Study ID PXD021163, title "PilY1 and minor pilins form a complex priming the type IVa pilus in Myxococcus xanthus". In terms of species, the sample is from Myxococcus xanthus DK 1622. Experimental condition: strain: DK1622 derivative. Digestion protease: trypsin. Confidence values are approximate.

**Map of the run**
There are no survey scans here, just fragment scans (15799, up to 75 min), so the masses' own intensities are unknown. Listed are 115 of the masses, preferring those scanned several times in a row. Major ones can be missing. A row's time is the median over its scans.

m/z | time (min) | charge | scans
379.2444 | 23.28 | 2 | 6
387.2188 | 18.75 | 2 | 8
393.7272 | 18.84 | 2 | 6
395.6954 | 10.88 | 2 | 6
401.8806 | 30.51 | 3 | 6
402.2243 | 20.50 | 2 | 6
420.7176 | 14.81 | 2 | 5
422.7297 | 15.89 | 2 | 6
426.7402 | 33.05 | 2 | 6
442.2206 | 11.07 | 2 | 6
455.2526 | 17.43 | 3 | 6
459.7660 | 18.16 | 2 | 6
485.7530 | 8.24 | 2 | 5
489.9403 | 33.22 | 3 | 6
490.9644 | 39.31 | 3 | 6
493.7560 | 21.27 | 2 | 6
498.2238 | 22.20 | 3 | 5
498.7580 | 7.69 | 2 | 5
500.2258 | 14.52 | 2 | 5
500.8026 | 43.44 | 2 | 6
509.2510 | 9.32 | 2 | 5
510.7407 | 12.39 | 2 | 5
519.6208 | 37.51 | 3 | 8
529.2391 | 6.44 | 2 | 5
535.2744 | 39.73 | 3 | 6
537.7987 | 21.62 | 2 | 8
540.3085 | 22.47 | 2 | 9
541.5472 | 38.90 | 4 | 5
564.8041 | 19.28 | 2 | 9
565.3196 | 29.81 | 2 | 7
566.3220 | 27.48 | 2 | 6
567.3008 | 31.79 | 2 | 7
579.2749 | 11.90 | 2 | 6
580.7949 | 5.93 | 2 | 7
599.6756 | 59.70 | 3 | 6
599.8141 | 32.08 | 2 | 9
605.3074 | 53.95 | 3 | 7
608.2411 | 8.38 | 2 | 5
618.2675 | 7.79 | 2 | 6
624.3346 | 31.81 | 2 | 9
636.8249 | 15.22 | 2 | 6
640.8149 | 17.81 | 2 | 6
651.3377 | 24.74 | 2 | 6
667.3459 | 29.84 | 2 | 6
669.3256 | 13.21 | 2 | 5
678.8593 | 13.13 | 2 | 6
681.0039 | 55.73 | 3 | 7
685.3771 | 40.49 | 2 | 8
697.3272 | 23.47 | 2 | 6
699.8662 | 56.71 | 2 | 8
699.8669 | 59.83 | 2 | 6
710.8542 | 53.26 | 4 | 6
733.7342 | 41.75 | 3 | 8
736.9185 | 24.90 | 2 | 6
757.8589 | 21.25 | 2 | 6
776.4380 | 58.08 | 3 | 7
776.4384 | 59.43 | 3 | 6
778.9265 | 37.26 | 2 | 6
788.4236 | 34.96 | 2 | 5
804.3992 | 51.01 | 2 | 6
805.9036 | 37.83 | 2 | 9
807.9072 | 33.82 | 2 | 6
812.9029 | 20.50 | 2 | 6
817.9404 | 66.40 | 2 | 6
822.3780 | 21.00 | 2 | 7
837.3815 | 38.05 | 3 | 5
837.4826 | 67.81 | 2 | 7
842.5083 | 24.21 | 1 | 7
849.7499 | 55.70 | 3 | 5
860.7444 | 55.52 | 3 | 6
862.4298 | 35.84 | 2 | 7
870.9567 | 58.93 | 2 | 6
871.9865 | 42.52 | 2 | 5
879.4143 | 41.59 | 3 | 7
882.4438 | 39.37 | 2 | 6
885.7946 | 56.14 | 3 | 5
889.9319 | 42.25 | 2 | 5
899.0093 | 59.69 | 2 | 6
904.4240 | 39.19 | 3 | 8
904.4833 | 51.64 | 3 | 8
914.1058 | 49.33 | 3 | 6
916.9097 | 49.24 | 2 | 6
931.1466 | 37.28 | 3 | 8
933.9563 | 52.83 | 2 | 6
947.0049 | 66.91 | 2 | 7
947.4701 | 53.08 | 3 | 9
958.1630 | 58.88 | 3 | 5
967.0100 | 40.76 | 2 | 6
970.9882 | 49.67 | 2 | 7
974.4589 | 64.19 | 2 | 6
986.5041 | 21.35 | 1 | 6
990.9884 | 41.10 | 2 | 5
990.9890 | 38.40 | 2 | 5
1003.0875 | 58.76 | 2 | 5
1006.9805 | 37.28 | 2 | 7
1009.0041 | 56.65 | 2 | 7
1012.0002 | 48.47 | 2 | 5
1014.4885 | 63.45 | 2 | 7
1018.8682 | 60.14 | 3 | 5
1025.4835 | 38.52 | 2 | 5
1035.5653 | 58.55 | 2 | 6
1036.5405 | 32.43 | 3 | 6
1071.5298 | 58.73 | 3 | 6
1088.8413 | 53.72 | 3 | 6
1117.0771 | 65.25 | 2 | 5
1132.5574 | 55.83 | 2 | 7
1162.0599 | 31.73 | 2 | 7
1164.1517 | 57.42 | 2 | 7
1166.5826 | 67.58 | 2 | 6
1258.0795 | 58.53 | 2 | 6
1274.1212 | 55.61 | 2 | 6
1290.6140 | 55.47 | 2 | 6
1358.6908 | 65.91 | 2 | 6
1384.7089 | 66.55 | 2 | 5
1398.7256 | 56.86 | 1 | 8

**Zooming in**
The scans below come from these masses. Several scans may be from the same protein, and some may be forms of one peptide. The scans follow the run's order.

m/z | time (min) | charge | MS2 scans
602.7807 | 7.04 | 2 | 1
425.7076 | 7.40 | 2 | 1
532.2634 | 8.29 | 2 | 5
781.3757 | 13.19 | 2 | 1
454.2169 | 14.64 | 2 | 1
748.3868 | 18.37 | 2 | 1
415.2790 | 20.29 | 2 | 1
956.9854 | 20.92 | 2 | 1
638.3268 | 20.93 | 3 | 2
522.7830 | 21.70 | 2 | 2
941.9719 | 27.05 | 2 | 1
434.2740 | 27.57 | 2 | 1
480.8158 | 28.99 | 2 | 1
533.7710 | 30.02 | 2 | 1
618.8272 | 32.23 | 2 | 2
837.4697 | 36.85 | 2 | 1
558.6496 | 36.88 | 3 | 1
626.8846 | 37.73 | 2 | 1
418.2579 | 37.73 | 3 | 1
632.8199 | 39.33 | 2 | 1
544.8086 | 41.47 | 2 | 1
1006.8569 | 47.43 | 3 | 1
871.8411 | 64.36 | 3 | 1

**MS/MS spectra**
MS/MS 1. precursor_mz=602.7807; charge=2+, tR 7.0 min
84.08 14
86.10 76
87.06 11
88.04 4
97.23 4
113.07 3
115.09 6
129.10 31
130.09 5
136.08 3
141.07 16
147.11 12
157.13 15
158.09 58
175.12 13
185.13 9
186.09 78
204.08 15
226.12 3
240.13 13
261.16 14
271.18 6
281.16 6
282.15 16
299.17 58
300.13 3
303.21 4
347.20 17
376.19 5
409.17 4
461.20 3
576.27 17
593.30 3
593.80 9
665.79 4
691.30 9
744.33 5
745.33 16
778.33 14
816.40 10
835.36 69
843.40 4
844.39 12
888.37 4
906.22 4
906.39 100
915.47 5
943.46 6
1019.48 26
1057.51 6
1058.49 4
Fragment ions:
175.12 y1 +R
347.20 y3 +TA
576.27 y5 +ND
691.30 y6 +D
778.33 y7 +S
835.36 y8 +G
906.39 y9 +A
1019.48 y10 +L
186.09 b2 +NA
299.17 b3 +L
409.17 y8-H2O^2
281.16 b3-H2O
282.15 b3-NH3
87.06 a1
158.09 a2
271.18 a3
157.13 internal AL-CO
185.13 internal AL
86.10 immonium L/I
88.04 immonium D
Putative IDs:
1. NALAGSDNDTAR, 99%
Source protein: DEAD/DEAH box helicase (MXAN_4864, Q1D2V0)

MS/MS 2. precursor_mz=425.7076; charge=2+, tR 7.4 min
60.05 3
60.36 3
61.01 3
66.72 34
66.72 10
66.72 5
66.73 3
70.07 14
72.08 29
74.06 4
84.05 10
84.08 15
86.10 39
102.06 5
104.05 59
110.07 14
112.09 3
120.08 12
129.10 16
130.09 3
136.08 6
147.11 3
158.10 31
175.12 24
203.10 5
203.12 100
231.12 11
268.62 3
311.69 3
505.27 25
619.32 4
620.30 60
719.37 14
Fragment ions:
175.12 y1 +R
505.27 y5
620.30 y6 +D
719.37 y7 +V
231.12 b2 +MV
203.12 a2
60.05 immonium S
72.08 immonium V
104.05 immonium M
112.09 immonium R-NH3
Putative IDs:
1. MVDSSGVR, 98%
Source protein: Lipoprotein (MXAN_0756, Q1DEA0)

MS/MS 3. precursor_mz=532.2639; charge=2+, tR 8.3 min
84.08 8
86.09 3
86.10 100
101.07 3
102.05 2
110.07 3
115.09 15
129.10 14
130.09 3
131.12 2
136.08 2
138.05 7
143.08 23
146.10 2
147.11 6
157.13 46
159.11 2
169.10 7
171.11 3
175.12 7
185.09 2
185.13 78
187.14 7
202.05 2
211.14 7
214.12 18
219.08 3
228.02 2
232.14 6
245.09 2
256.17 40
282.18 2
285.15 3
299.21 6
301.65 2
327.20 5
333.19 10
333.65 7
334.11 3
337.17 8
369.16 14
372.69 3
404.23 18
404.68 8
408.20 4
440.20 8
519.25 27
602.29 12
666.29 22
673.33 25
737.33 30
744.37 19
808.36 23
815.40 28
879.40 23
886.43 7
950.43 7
Fragment ions:
175.12 y1 +R
232.14 y2 +G
333.19 y3 +T
404.23 y4 +A
519.25 y5 +D
666.29 y6 +M(ox)
333.65 y6^2
737.33 y7 +A
369.16 y7^2
808.36 y8 +A
404.68 y8^2
879.40 y9 +A
440.20 y9^2
950.43 y10 +A
185.13 b2 +LA
256.17 b3 +A
327.20 b4 +A
602.29 y6-CH4SO
301.65 y6-CH4SO^2
673.33 y7-CH4SO
337.17 y7-CH4SO^2
744.37 y8-CH4SO
372.69 y8-CH4SO^2
815.40 y9-CH4SO
408.20 y9-CH4SO^2
886.43 y10-CH4SO
157.13 a2
299.21 a4
115.09 internal AA-CO
143.08 internal AA
214.12 internal AAA
219.08 internal AM(ox)
285.15 internal AAAA
334.11 internal AM(ox)D
86.10 immonium L/I
Putative IDs:
1. LAAAAM(ox)DATGR, 99%
Source protein: ATP synthase subunit c (atpE, Q1DF99)

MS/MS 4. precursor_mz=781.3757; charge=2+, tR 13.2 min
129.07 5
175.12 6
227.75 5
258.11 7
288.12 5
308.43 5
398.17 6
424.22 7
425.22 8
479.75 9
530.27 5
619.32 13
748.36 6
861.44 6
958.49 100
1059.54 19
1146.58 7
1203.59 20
Fragment ions:
175.12 y1 +R
619.32 y5
748.36 y6 +E
861.44 y7 +L
958.49 y8 +P
479.75 y8^2
1059.54 y9 +T
530.27 y9^2
1146.58 y10 +S
1203.59 y11 +G
129.07 b2 +AG
258.11 b3 +E
398.17 b5-H2O
288.12 internal GET
Putative IDs:
1. AGETGSTPLENTQTR, 99%
Source protein: TonB family protein (MXAN_1688, Q1DBN3)

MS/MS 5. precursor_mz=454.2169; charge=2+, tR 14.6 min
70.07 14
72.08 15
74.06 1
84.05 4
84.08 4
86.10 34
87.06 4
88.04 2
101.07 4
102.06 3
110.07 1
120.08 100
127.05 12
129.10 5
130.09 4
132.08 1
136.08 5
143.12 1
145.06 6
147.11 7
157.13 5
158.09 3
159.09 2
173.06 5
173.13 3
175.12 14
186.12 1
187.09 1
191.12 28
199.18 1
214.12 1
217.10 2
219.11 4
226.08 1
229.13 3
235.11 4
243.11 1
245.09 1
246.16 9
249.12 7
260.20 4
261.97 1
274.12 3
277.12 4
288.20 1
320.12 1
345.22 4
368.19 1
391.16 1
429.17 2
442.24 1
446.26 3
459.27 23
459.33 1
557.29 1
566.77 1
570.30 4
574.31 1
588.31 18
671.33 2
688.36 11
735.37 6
Fragment ions:
175.12 y1 +R
246.16 y2 +A
345.22 y3 +V
459.27 y4 +N
588.31 y5 +E
735.37 y6 +F
368.19 y6^2
173.06 b2 +GD
320.12 b3 +F
158.09 y1-NH3
229.13 y2-NH3
442.24 y4-NH3
570.30 y5-H2O
145.06 a2
186.12 internal NV-CO
214.12 internal NV
249.12 internal FE-CO
277.12 internal FE
391.16 internal FEN
72.08 immonium V
84.05 immonium E-H2O
87.06 immonium N
88.04 immonium D
102.06 immonium E
120.08 immonium F
Putative IDs:
1. GDFENVAR, 99%
Source protein: DEAD/DEAH box helicase (MXAN_4864, Q1D2V0)

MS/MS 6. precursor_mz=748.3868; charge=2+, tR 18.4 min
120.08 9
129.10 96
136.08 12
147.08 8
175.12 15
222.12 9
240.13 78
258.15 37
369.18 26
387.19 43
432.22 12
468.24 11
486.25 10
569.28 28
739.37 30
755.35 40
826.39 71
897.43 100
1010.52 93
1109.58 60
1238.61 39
Fragment ions:
175.12 y1 +R
432.22 y3 +QE
569.28 y4 +H
755.35 y5 +W
826.39 y6 +A
897.43 y7 +A
1010.52 y8 +L
1109.58 y9 +V
1238.61 y10 +E
258.15 b2 +EK
387.19 b3 +E
486.25 b4 +V
240.13 b2-H2O
369.18 b3-H2O
468.24 b4-H2O
739.37 parent-H2O^2
Putative IDs:
1. EKEVLAAWHQER, 99%
Source protein: NAD dependent epimerase/dehydratase family (MXAN_0533, Q1DEX1)

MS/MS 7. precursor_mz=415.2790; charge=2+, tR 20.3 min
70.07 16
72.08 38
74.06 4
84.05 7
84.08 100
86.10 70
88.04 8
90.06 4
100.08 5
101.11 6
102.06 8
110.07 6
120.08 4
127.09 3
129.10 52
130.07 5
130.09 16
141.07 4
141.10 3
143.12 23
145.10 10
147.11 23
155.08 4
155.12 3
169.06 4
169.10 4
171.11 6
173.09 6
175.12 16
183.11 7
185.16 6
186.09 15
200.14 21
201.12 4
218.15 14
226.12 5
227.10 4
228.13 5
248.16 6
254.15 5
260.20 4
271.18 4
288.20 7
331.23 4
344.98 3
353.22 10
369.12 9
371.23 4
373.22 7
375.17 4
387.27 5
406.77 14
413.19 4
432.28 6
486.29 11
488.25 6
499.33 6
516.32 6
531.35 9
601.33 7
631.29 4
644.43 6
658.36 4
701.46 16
Fragment ions:
147.11 y1 +K
218.15 y2 +A
331.23 y3 +I
531.35 y5 +SL
644.43 y6 +L
701.46 y7 +G
499.33 b5
129.10 y1-H2O
130.09 y1-NH3
200.14 y2-H2O
201.12 y2-NH3
169.10 b2-NH3
101.11 a1
406.77 parent-NH3^2
371.23 internal GLSL
84.08 immonium K-NH3
86.10 immonium L/I
Putative IDs:
1. KGLSLIAK, 99%
Source protein: Acyltransferase domain protein (MXAN_6017, Q1CZM1)

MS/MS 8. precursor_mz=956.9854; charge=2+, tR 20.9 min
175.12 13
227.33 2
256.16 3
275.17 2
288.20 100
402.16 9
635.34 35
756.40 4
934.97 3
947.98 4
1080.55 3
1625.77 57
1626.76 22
Fragment ions:
175.12 y1 +R
288.20 y2 +I
756.40 y8
635.34 y13^2
256.16 b3 +LAA
1625.77 b18
1080.55 y11-NH3
947.98 parent-H2O^2
Putative IDs:
1. LAAAAMDATGRQPAAGGDIR, 90%
Source protein: ATP synthase subunit c (atpE, Q1DF99)

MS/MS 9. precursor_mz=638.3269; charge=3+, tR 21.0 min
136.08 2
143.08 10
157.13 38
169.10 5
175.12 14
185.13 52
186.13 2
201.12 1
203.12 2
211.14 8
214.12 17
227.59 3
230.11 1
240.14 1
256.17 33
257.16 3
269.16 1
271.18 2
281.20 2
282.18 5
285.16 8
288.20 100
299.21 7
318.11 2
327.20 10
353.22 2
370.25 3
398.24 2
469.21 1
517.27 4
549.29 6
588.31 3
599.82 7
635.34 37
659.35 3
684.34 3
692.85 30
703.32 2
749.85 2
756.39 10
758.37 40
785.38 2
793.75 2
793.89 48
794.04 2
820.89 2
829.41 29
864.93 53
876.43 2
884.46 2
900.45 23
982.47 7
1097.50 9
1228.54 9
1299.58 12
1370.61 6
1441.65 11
The same neutral mass as scan 8, at another charge and at about the same time. Shared peaks include that scan's b3, y1, y2, y8 and y13^2.
Fragment ions:
175.12 y1 +R
288.20 y2 +I
517.27 y5 +GGD
588.31 y6 +A
659.35 y7 +A
756.39 y8 +P
884.46 y9 +Q
549.29 y11^2 +GR
599.82 y12^2 +T
635.34 y13^2 +A
692.85 y14^2 +D
758.37 y15^2 +M
793.89 y16^2 +A
829.41 y17^2 +A
864.93 y18^2 +A
900.45 y19^2 +A
185.13 b2 +LA
256.17 b3 +A
327.20 b4 +A
398.24 b5 +A
271.18 y2-NH3
684.34 y14-NH3^2
749.85 y15-NH3^2
785.38 y16-NH3^2
820.89 y17-NH3^2
157.13 a2
299.21 a4
370.25 a5
143.08 internal AA
169.10 internal PA
214.12 internal AAA
230.11 internal ATG
240.14 internal PAA
285.16 internal AAAA
318.11 internal AMD
186.13 b2 M+1
Putative IDs:
1. LAAAAMDATGRQPAAGGDIR, 99%
Source protein: ATP synthase subunit c (atpE, Q1DF99)

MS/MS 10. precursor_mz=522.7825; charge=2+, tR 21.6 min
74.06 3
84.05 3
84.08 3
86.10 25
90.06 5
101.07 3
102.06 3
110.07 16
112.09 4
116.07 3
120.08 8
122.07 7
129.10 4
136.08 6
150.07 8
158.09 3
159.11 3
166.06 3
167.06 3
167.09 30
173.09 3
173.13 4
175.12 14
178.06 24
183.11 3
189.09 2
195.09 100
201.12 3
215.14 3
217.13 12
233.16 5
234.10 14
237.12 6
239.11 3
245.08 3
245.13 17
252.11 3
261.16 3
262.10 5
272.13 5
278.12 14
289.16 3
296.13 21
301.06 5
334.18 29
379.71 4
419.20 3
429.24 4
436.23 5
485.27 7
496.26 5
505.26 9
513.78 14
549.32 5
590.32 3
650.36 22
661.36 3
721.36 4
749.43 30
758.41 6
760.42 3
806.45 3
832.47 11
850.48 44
Fragment ions:
175.12 y1 +R
289.16 y2 +N
436.23 y3 +F
549.32 y4 +L
650.36 y5 +T
749.43 y6 +V
850.48 y7 +T
195.09 b2 +GH
296.13 b3 +T
158.09 y1-NH3
272.13 y2-NH3
419.20 y3-NH3
832.47 y7-H2O
485.27 y8-H2O^2
278.12 b3-H2O
167.09 a2
513.78 parent-H2O^2
173.13 internal TV-CO
183.11 internal TV-H2O
201.12 internal TV
215.14 internal TL
233.16 internal LF-CO
239.11 internal HT
261.16 internal LF
74.06 immonium T
86.10 immonium L/I
110.07 immonium H
112.09 immonium R-NH3
120.08 immonium F
Putative IDs:
1. GHTVTLFNR, 99%
Source protein: NAD dependent epimerase/dehydratase family (MXAN_0533, Q1DEX1)

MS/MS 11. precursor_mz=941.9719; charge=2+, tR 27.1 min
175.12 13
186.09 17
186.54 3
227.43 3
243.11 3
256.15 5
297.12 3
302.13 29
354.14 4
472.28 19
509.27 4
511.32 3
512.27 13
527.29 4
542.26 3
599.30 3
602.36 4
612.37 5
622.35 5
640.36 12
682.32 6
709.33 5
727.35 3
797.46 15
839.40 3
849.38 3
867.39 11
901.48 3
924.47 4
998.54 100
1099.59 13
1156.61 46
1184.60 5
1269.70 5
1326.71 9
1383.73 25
Fragment ions:
175.12 y1 +R
602.36 y6
901.48 y11
998.54 y12 +P
1099.59 y13 +T
1156.61 y14 +G
1269.70 y15 +L
1326.71 y16 +G
1383.73 y17 +G
186.09 b2 +GQ
243.11 b3 +G
727.35 b9
354.14 b5-NH3
709.33 b9-H2O
867.39 b11-H2O
Putative IDs:
1. GQGGAEGGLGTPGGGGAGTGVLR, 99%
Source protein: Lipoprotein (MXAN_0756, Q1DEA0)

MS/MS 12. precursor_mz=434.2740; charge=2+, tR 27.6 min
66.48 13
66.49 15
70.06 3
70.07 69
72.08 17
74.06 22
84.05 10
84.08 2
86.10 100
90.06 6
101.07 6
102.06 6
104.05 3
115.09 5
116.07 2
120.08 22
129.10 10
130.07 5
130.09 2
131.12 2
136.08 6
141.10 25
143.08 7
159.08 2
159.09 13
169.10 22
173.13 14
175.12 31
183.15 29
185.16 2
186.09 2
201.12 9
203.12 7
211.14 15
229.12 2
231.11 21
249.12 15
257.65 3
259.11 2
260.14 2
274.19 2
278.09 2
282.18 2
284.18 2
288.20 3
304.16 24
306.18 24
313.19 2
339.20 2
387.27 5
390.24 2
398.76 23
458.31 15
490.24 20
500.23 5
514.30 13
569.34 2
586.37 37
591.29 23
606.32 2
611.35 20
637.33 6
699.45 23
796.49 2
Fragment ions:
175.12 y1 +R
274.19 y2 +V
387.27 y3 +I
458.31 y4 +A
586.37 y5 +Q
699.45 y6 +L
398.76 y7^2 +P
169.10 b2 +AP
282.18 b3 +L
569.34 y5-NH3
390.24 y7-NH3^2
141.10 a2
183.15 internal PL-CO
211.14 internal PL
313.19 internal LQA
339.20 internal PLQ
70.07 immonium P
72.08 immonium V
84.05 immonium Q-NH3
86.10 immonium L/I
101.07 immonium Q
Putative IDs:
1. APLQAIVR, 99%
Source protein: DEAD/DEAH box helicase (MXAN_4864, Q1D2V0)

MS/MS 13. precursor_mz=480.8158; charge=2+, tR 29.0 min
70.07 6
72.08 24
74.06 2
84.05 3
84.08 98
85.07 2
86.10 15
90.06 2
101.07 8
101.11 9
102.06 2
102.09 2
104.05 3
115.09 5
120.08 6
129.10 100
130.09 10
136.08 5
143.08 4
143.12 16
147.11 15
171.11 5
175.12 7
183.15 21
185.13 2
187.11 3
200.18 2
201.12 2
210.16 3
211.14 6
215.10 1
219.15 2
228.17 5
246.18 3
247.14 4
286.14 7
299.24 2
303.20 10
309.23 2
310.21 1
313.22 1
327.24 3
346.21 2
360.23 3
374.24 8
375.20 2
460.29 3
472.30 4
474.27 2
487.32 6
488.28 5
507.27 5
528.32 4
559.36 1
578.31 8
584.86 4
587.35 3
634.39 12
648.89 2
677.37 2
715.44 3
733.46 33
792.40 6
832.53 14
Fragment ions:
147.11 y1 +K
246.18 y2 +V
303.20 y3 +G
374.24 y4 +A
487.32 y5 +L
634.39 y6 +F
733.46 y7 +V
832.53 y8 +V
228.17 b2 +KV
327.24 b3 +V
129.10 y1-H2O
130.09 y1-NH3
210.16 b2-H2O
211.14 b2-NH3
309.23 b3-H2O
310.21 b3-NH3
101.11 a1
200.18 a2
299.24 a3
472.30 parent-NH3^2
346.21 internal VVF
360.23 internal VFL
72.08 immonium V
84.08 immonium K-NH3
86.10 immonium L/I
120.08 immonium F
Putative IDs:
1. KVVFLAGVK, 99%
Source protein: Acyltransferase domain protein (MXAN_6017, Q1CZM1)
Probable co-eluting peptide: AVDVAGAFGR/2 at m/z 481.76, with b2 171.11, y1 175.12, b3 286.14, y5 507.27, y6 578.31, y7 677.37, y8 792.40

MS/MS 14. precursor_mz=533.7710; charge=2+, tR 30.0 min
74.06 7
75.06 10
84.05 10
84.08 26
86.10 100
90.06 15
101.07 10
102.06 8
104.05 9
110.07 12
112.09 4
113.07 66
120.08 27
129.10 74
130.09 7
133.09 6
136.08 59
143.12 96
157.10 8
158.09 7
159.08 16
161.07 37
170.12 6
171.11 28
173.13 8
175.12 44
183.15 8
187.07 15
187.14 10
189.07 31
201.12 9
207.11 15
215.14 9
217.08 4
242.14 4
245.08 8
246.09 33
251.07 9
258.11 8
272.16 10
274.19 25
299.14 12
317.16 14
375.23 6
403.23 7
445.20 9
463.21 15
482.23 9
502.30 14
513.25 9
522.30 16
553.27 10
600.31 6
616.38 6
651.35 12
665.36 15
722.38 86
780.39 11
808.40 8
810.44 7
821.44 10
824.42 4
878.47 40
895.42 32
Fragment ions:
175.12 y1 +R
274.19 y2 +V
403.23 y3 +E
502.30 y4 +V
665.36 y5 +Y
722.38 y6 +G
878.47 y8 +GV
189.07 b2 +GM
246.09 b3 +G
158.09 y1-NH3
161.07 a2
84.05 immonium E-H2O
102.06 immonium E
104.05 immonium M
112.09 immonium R-NH3
136.08 immonium Y
Putative IDs:
1. GMGVGYVEVR, 99%
Source protein: Lipoprotein (MXAN_7366, Q1CVV0)

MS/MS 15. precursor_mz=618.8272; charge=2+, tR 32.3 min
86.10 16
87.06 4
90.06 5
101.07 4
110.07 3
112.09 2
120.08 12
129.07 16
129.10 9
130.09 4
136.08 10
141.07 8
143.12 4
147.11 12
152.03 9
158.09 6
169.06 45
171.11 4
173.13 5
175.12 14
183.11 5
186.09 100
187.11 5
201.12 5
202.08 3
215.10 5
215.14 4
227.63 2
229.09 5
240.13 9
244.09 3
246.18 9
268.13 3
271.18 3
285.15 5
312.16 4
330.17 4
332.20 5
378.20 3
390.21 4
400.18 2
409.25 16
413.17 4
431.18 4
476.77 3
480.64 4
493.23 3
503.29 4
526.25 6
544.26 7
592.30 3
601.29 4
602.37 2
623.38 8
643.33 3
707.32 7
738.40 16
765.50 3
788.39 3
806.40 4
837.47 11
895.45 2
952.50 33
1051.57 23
Fragment ions:
147.11 y1 +K
246.18 y2 +V
409.25 y3 +Y
623.38 y5 +TL
738.40 y6 +D
837.47 y7 +V
952.50 y8 +D
1051.57 y9 +V
186.09 b2 +GQ
285.15 b3 +V
400.18 b4 +D
129.10 y1-H2O
130.09 y1-NH3
169.06 b2-NH3
268.13 b3-NH3
158.09 a2
187.11 internal VD-CO
215.10 internal VD
215.14 internal TL
312.16 internal DTL-H2O
330.17 internal DTL
378.20 internal TLY
431.18 internal DVDT
493.23 internal DTLY
86.10 immonium L/I
101.07 immonium Q
136.08 immonium Y
Putative IDs:
1. GQVDVDTLYVK, 99%
Source protein: Large ribosomal subunit protein uL22 (rplV, Q1D770)

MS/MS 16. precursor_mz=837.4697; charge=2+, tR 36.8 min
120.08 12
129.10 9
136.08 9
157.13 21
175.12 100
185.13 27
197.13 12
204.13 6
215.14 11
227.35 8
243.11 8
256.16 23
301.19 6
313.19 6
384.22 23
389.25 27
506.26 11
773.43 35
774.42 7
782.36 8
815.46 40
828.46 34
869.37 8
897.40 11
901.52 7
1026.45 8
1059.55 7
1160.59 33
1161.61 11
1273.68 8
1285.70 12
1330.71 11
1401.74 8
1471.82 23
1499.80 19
Fragment ions:
175.12 y1 +R
389.25 y3 +TI
773.43 y7
185.13 b2 +AL
256.16 b3 +A
384.22 b5 +AG
901.52 b9
1285.70 b13
1499.80 b15 +TI
1059.55 y9-NH3
1160.59 y10-NH3
1273.68 y11-NH3
1330.71 y12-NH3
1401.74 y13-NH3
1471.82 y14-H2O
157.13 a2
828.46 parent-H2O^2
197.13 internal IT-H2O
215.14 internal IT
313.19 internal LAAG
120.08 immonium F
Putative IDs:
1. ALAAGITFRPASETIR, 90%
Source protein: NAD dependent epimerase/dehydratase family (MXAN_0533, Q1DEX1)

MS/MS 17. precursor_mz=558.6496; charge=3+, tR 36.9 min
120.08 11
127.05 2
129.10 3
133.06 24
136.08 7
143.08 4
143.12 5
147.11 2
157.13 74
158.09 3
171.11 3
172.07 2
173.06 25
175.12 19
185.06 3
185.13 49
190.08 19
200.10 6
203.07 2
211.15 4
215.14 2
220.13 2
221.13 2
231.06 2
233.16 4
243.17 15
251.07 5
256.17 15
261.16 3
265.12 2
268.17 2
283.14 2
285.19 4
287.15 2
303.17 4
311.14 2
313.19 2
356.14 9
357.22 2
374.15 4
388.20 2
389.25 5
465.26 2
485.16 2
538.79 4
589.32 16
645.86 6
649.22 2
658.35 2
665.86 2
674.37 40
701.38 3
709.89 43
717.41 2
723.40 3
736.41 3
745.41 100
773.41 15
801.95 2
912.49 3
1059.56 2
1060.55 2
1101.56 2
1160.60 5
The same neutral mass as scan 16, in a different charge state and at about the same time. The peaks in common include scan 16's b2, b3, y1, y3 and y7.
Fragment ions:
175.12 y1 +R
389.25 y3 +TI
303.17 y5^2 +SE
773.41 y7 +PA
465.26 y8^2 +R
538.79 y9^2 +F
589.32 y10^2 +T
645.86 y11^2 +I
674.37 y12^2 +G
709.89 y13^2 +A
745.41 y14^2 +A
801.95 y15^2 +L
185.13 b2 +AL
256.17 b3 +A
158.09 y1-NH3
658.35 y6-H2O
912.49 y8-NH3
1059.56 y9-NH3
1160.60 y10-NH3
665.86 y12-NH3^2
701.38 y13-NH3^2
736.41 y14-H2O^2
157.13 a2
143.08 internal AA
143.12 internal GI-CO
171.11 internal GI
200.10 internal AAG
215.14 internal IT
313.19 internal LAAG
120.08 immonium F
Putative IDs:
1. ALAAGITFRPASETIR, 99%
Source protein: NAD dependent epimerase/dehydratase family (MXAN_0533, Q1DEX1)

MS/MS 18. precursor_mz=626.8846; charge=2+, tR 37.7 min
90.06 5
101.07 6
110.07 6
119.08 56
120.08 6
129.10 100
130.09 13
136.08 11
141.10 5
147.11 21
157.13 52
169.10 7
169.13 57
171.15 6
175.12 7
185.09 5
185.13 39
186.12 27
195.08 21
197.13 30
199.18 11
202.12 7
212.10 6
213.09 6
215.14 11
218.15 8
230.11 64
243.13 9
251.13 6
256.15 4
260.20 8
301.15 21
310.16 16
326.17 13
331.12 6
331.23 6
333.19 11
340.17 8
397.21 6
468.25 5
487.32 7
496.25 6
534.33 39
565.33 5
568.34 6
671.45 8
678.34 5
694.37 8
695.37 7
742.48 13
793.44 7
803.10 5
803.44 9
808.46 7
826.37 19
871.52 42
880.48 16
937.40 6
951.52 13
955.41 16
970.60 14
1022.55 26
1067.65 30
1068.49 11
Fragment ions:
147.11 y1 +K
260.20 y2 +L
487.32 y4 +NI
671.45 y6 +AL
742.48 y7 +A
871.52 y8 +E
970.60 y9 +V
1067.65 y10 +P
534.33 y10^2
186.12 b2 +GK
880.48 b9
129.10 y1-H2O
130.09 y1-NH3
169.10 b2-NH3
326.17 internal PVE
397.21 internal PVEA
468.25 internal PVEAA
Putative IDs:
1. GKPVEAALNILK, 99%
Source protein: Large ribosomal subunit protein uL22 (rplV, Q1D770)

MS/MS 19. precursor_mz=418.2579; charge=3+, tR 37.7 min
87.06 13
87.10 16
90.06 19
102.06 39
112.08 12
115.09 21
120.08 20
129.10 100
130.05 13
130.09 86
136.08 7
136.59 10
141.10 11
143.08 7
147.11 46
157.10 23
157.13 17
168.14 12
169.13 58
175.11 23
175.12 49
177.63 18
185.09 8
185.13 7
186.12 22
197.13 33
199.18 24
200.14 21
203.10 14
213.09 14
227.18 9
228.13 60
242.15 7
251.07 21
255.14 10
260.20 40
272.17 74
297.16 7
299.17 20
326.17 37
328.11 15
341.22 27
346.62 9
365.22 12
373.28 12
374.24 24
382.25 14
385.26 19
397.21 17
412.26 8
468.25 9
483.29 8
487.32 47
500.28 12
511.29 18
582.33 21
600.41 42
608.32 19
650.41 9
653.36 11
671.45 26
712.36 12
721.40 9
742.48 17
Same neutral mass as scan 18, in a different charge state and at about the same time. Recurring here: that scan's b2, y1, y2, y4, y6 and y7.
Fragment ions:
147.11 y1 +K
260.20 y2 +L
373.28 y3 +I
487.32 y4 +N
600.41 y5 +L
671.45 y6 +A
742.48 y7 +A
186.12 b2 +GK
382.25 b4 +PV
511.29 b5 +E
582.33 b6 +A
653.36 b7 +A
129.10 y1-H2O
130.09 y1-NH3
365.22 b4-NH3
483.29 a5
412.26 parent-H2O^3
299.17 internal ALN
326.17 internal PVE
341.22 internal LNI
397.21 internal PVEA
468.25 internal PVEAA
87.06 immonium N
102.06 immonium E
Putative IDs:
1. GKPVEAALNILK, 99%
Source protein: Large ribosomal subunit protein uL22 (rplV, Q1D770)

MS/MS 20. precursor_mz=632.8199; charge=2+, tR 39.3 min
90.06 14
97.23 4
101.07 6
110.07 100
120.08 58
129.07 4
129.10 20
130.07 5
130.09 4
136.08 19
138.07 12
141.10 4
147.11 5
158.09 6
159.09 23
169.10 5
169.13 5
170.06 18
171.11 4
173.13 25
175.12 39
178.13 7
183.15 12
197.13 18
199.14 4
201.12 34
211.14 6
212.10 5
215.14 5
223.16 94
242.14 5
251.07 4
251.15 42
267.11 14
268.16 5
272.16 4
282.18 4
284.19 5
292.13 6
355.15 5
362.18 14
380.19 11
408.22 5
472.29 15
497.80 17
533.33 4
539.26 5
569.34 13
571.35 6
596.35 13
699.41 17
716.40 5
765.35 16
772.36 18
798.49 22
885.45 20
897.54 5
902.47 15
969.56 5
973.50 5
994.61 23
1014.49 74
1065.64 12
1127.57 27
Fragment ions:
175.12 y1 +R
772.36 y6
885.45 y7 +I
1014.49 y8 +E
1127.57 y9 +I
251.15 b2 +HI
380.19 b3 +E
158.09 y1-NH3
539.26 y4-NH3
362.18 b3-H2O
223.16 a2
173.13 internal IS-CO
201.12 internal IS
110.07 immonium H
120.08 immonium F
Putative IDs:
1. HIEISESFFR, 99%
Source protein: Lipoprotein signal peptidase (lspA, Q1DFD0)

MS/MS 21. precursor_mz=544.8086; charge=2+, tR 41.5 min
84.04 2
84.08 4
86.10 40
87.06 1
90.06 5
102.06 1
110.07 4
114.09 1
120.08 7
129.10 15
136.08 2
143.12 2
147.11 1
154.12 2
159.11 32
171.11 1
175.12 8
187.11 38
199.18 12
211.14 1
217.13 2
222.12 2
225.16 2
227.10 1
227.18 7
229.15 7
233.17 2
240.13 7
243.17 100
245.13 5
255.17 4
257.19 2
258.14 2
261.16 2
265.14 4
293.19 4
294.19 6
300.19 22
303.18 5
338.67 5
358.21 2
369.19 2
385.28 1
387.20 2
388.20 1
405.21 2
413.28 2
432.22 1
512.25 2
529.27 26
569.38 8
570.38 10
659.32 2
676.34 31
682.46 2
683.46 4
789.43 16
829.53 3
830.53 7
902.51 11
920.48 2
Fragment ions:
175.12 y1 +R
303.18 y3 +GA
432.22 y4 +E
529.27 y5 +P
265.14 y5^2
676.34 y6 +F
338.67 y6^2
789.43 y7 +I
902.51 y8 +L
187.11 b2 +SV
300.19 b3 +L
413.28 b4 +I
512.25 y5-NH3
659.32 y6-NH3
159.11 a2
385.28 a4
199.18 internal LI-CO
217.13 internal FP-CO
227.10 internal PE
227.18 internal LI
233.17 internal IF-CO
245.13 internal FP
261.16 internal IF
358.21 internal IFP
84.04 immonium E-H2O
86.10 immonium L/I
102.06 immonium E
120.08 immonium F
Putative IDs:
1. SVLIFPEGAR, 99%
Source protein: Acyltransferase domain protein (MXAN_6017, Q1CZM1)
Probable co-eluting peptide: EKFLPLLAR/2 at m/z 543.84, with b2 258.14, b3 405.21, y5 569.38, y6 682.46, y7 829.53

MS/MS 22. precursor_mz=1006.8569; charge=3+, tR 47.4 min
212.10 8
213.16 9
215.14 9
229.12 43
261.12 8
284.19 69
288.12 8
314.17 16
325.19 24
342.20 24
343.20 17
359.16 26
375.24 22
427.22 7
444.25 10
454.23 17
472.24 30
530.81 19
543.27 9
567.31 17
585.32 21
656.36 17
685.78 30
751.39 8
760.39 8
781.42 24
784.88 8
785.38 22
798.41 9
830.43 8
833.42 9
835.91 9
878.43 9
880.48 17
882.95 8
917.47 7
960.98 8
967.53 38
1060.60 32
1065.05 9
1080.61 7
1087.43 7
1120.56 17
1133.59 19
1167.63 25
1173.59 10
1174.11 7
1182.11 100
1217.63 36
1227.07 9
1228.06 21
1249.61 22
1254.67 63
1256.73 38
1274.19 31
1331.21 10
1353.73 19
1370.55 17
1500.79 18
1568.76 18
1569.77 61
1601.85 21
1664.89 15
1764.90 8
Fragment ions:
375.24 y3 +LSR
781.42 y6 +YKD
880.48 y7 +V
967.53 y8 +S
1080.61 y9 +I
1167.63 y10 +S
1353.73 y12 +VS
1500.79 y13 +F
1601.85 y14 +T
1065.05 y18^2
1133.59 y19^2 +H
1182.11 y20^2 +P
1217.63 y21^2 +A
1274.19 y22^2 +L
359.16 b4
472.24 b5 +L
585.32 b6 +L
656.36 b7 +A
1254.67 b12
833.42 b15^2 +YTF
1764.90 b16 +V
882.95 b16^2
1173.59 y20-NH3^2
212.10 b3-H2O
454.23 b5-H2O
567.31 b6-H2O
917.47 b17-H2O^2
960.98 b18-H2O^2
229.12 internal DL
288.12 internal SAE
314.17 internal AEL
Putative IDs:
1. ASAELLAPHVQHYTFVSSISVYKDLSR, 99%
Source protein: NAD dependent epimerase/dehydratase family (MXAN_0533, Q1DEX1)

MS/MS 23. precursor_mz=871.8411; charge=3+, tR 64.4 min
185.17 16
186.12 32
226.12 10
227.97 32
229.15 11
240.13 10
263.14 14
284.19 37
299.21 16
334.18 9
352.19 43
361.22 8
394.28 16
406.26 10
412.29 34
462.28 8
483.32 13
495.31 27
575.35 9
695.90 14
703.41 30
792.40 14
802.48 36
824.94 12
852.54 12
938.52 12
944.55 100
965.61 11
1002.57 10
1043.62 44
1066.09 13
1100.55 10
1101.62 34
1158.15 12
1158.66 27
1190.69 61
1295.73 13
Fragment ions:
361.22 y3 +VSR
575.35 y5 +TL
703.41 y6 +Q
802.48 y7 +V
944.55 y9 +AA
1043.62 y10 +V
1190.69 y11 +F
1066.09 y19^2
1101.62 y20^2 +A
1158.15 y21^2 +L
299.21 b3 +IGK
412.29 b4 +L
483.32 b5 +A
852.54 b8 +QQL
965.61 b9 +L
1295.73 b12 +SNE
394.28 b4-H2O
186.12 internal GK
1158.66 y21^2 M+1
Putative IDs:
1. IGKLAQQLLSNEKFVAAVQTLVSR, 99%
Source protein: Uncharacterized protein (MXAN_5816, Q1D070)

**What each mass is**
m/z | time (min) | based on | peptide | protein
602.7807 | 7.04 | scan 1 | NALAGSDNDTAR | DEAD/DEAH box helicase (Q1D2V0)
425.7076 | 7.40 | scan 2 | MVDSSGVR | Lipoprotein (Q1DEA0)
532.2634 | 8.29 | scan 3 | LAAAAM(ox)DATGR | atpE
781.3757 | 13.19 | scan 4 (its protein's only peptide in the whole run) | AGETGSTPLENTQTR | TonB family protein (Q1DBN3) (rests on one peptide)
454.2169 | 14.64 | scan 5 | GDFENVAR | DEAD/DEAH box helicase (Q1D2V0)
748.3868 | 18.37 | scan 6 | EKEVLAAWHQER | NAD dependent epimerase/dehydratase family (Q1DEX1)
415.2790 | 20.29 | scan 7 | KGLSLIAK | Acyltransferase domain protein (Q1CZM1)
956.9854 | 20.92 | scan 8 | LAAAAMDATGRQPAAGGDIR | atpE
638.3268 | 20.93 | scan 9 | LAAAAMDATGRQPAAGGDIR | atpE
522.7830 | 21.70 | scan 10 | GHTVTLFNR | NAD dependent epimerase/dehydratase family (Q1DEX1)
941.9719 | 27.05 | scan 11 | GQGGAEGGLGTPGGGGAGTGVLR | Lipoprotein (Q1DEA0)
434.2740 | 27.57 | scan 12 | APLQAIVR | DEAD/DEAH box helicase (Q1D2V0)
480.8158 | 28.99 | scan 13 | KVVFLAGVK | Acyltransferase domain protein (Q1CZM1)
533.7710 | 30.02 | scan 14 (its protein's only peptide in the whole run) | GMGVGYVEVR | Lipoprotein (Q1CVV0) (rests on one peptide)
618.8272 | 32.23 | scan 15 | GQVDVDTLYVK | rplV
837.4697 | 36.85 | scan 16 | ALAAGITFRPASETIR | NAD dependent epimerase/dehydratase family (Q1DEX1)
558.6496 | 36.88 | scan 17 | ALAAGITFRPASETIR | NAD dependent epimerase/dehydratase family (Q1DEX1)
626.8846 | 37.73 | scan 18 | GKPVEAALNILK | rplV
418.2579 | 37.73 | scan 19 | GKPVEAALNILK | rplV
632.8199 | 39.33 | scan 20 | HIEISESFFR | lspA
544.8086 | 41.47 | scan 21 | SVLIFPEGAR | Acyltransferase domain protein (Q1CZM1)
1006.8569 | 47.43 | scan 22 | ASAELLAPHVQHYTFVSSISVYKDLSR | NAD dependent epimerase/dehydratase family (Q1DEX1)
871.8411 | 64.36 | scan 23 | IGKLAQQLLSNEKFVAAVQTLVSR | Uncharacterized protein (Q1D070)

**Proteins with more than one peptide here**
- Scans 1, 5 and 12: 3 peptides of DEAD/DEAH box helicase (MXAN_4864, Q1D2V0). These scans cover residues 90-97, 356-367 and 399-406 of its 626 residues.
- Scans 2 and 11: 2 peptides of Lipoprotein (MXAN_0756, Q1DEA0). These scans cover residues 203-210 and 325-347 of its 559 residues.
- Scans 3, 8 and 9: 2 peptides of ATP synthase subunit c (atpE, Q1DF99). These scans cover residues 29-48 of its 76 residues.
- Scans 6, 10, 16, 17 and 22: 4 peptides of NAD dependent epimerase/dehydratase family (MXAN_0533, Q1DEX1). These scans cover residues 73-81, 131-157, 333-348 and 374-385 of its 391 residues.
- Scans 7, 13 and 21: 3 peptides of Acyltransferase domain protein (MXAN_6017, Q1CZM1). These scans cover residues 71-79, 120-129 and 140-147 of its 250 residues.
- Scans 15, 18 and 19: 2 peptides of Large ribosomal subunit protein uL22 (rplV, Q1D770). These scans cover residues 26-37 and 64-74 of its 114 residues.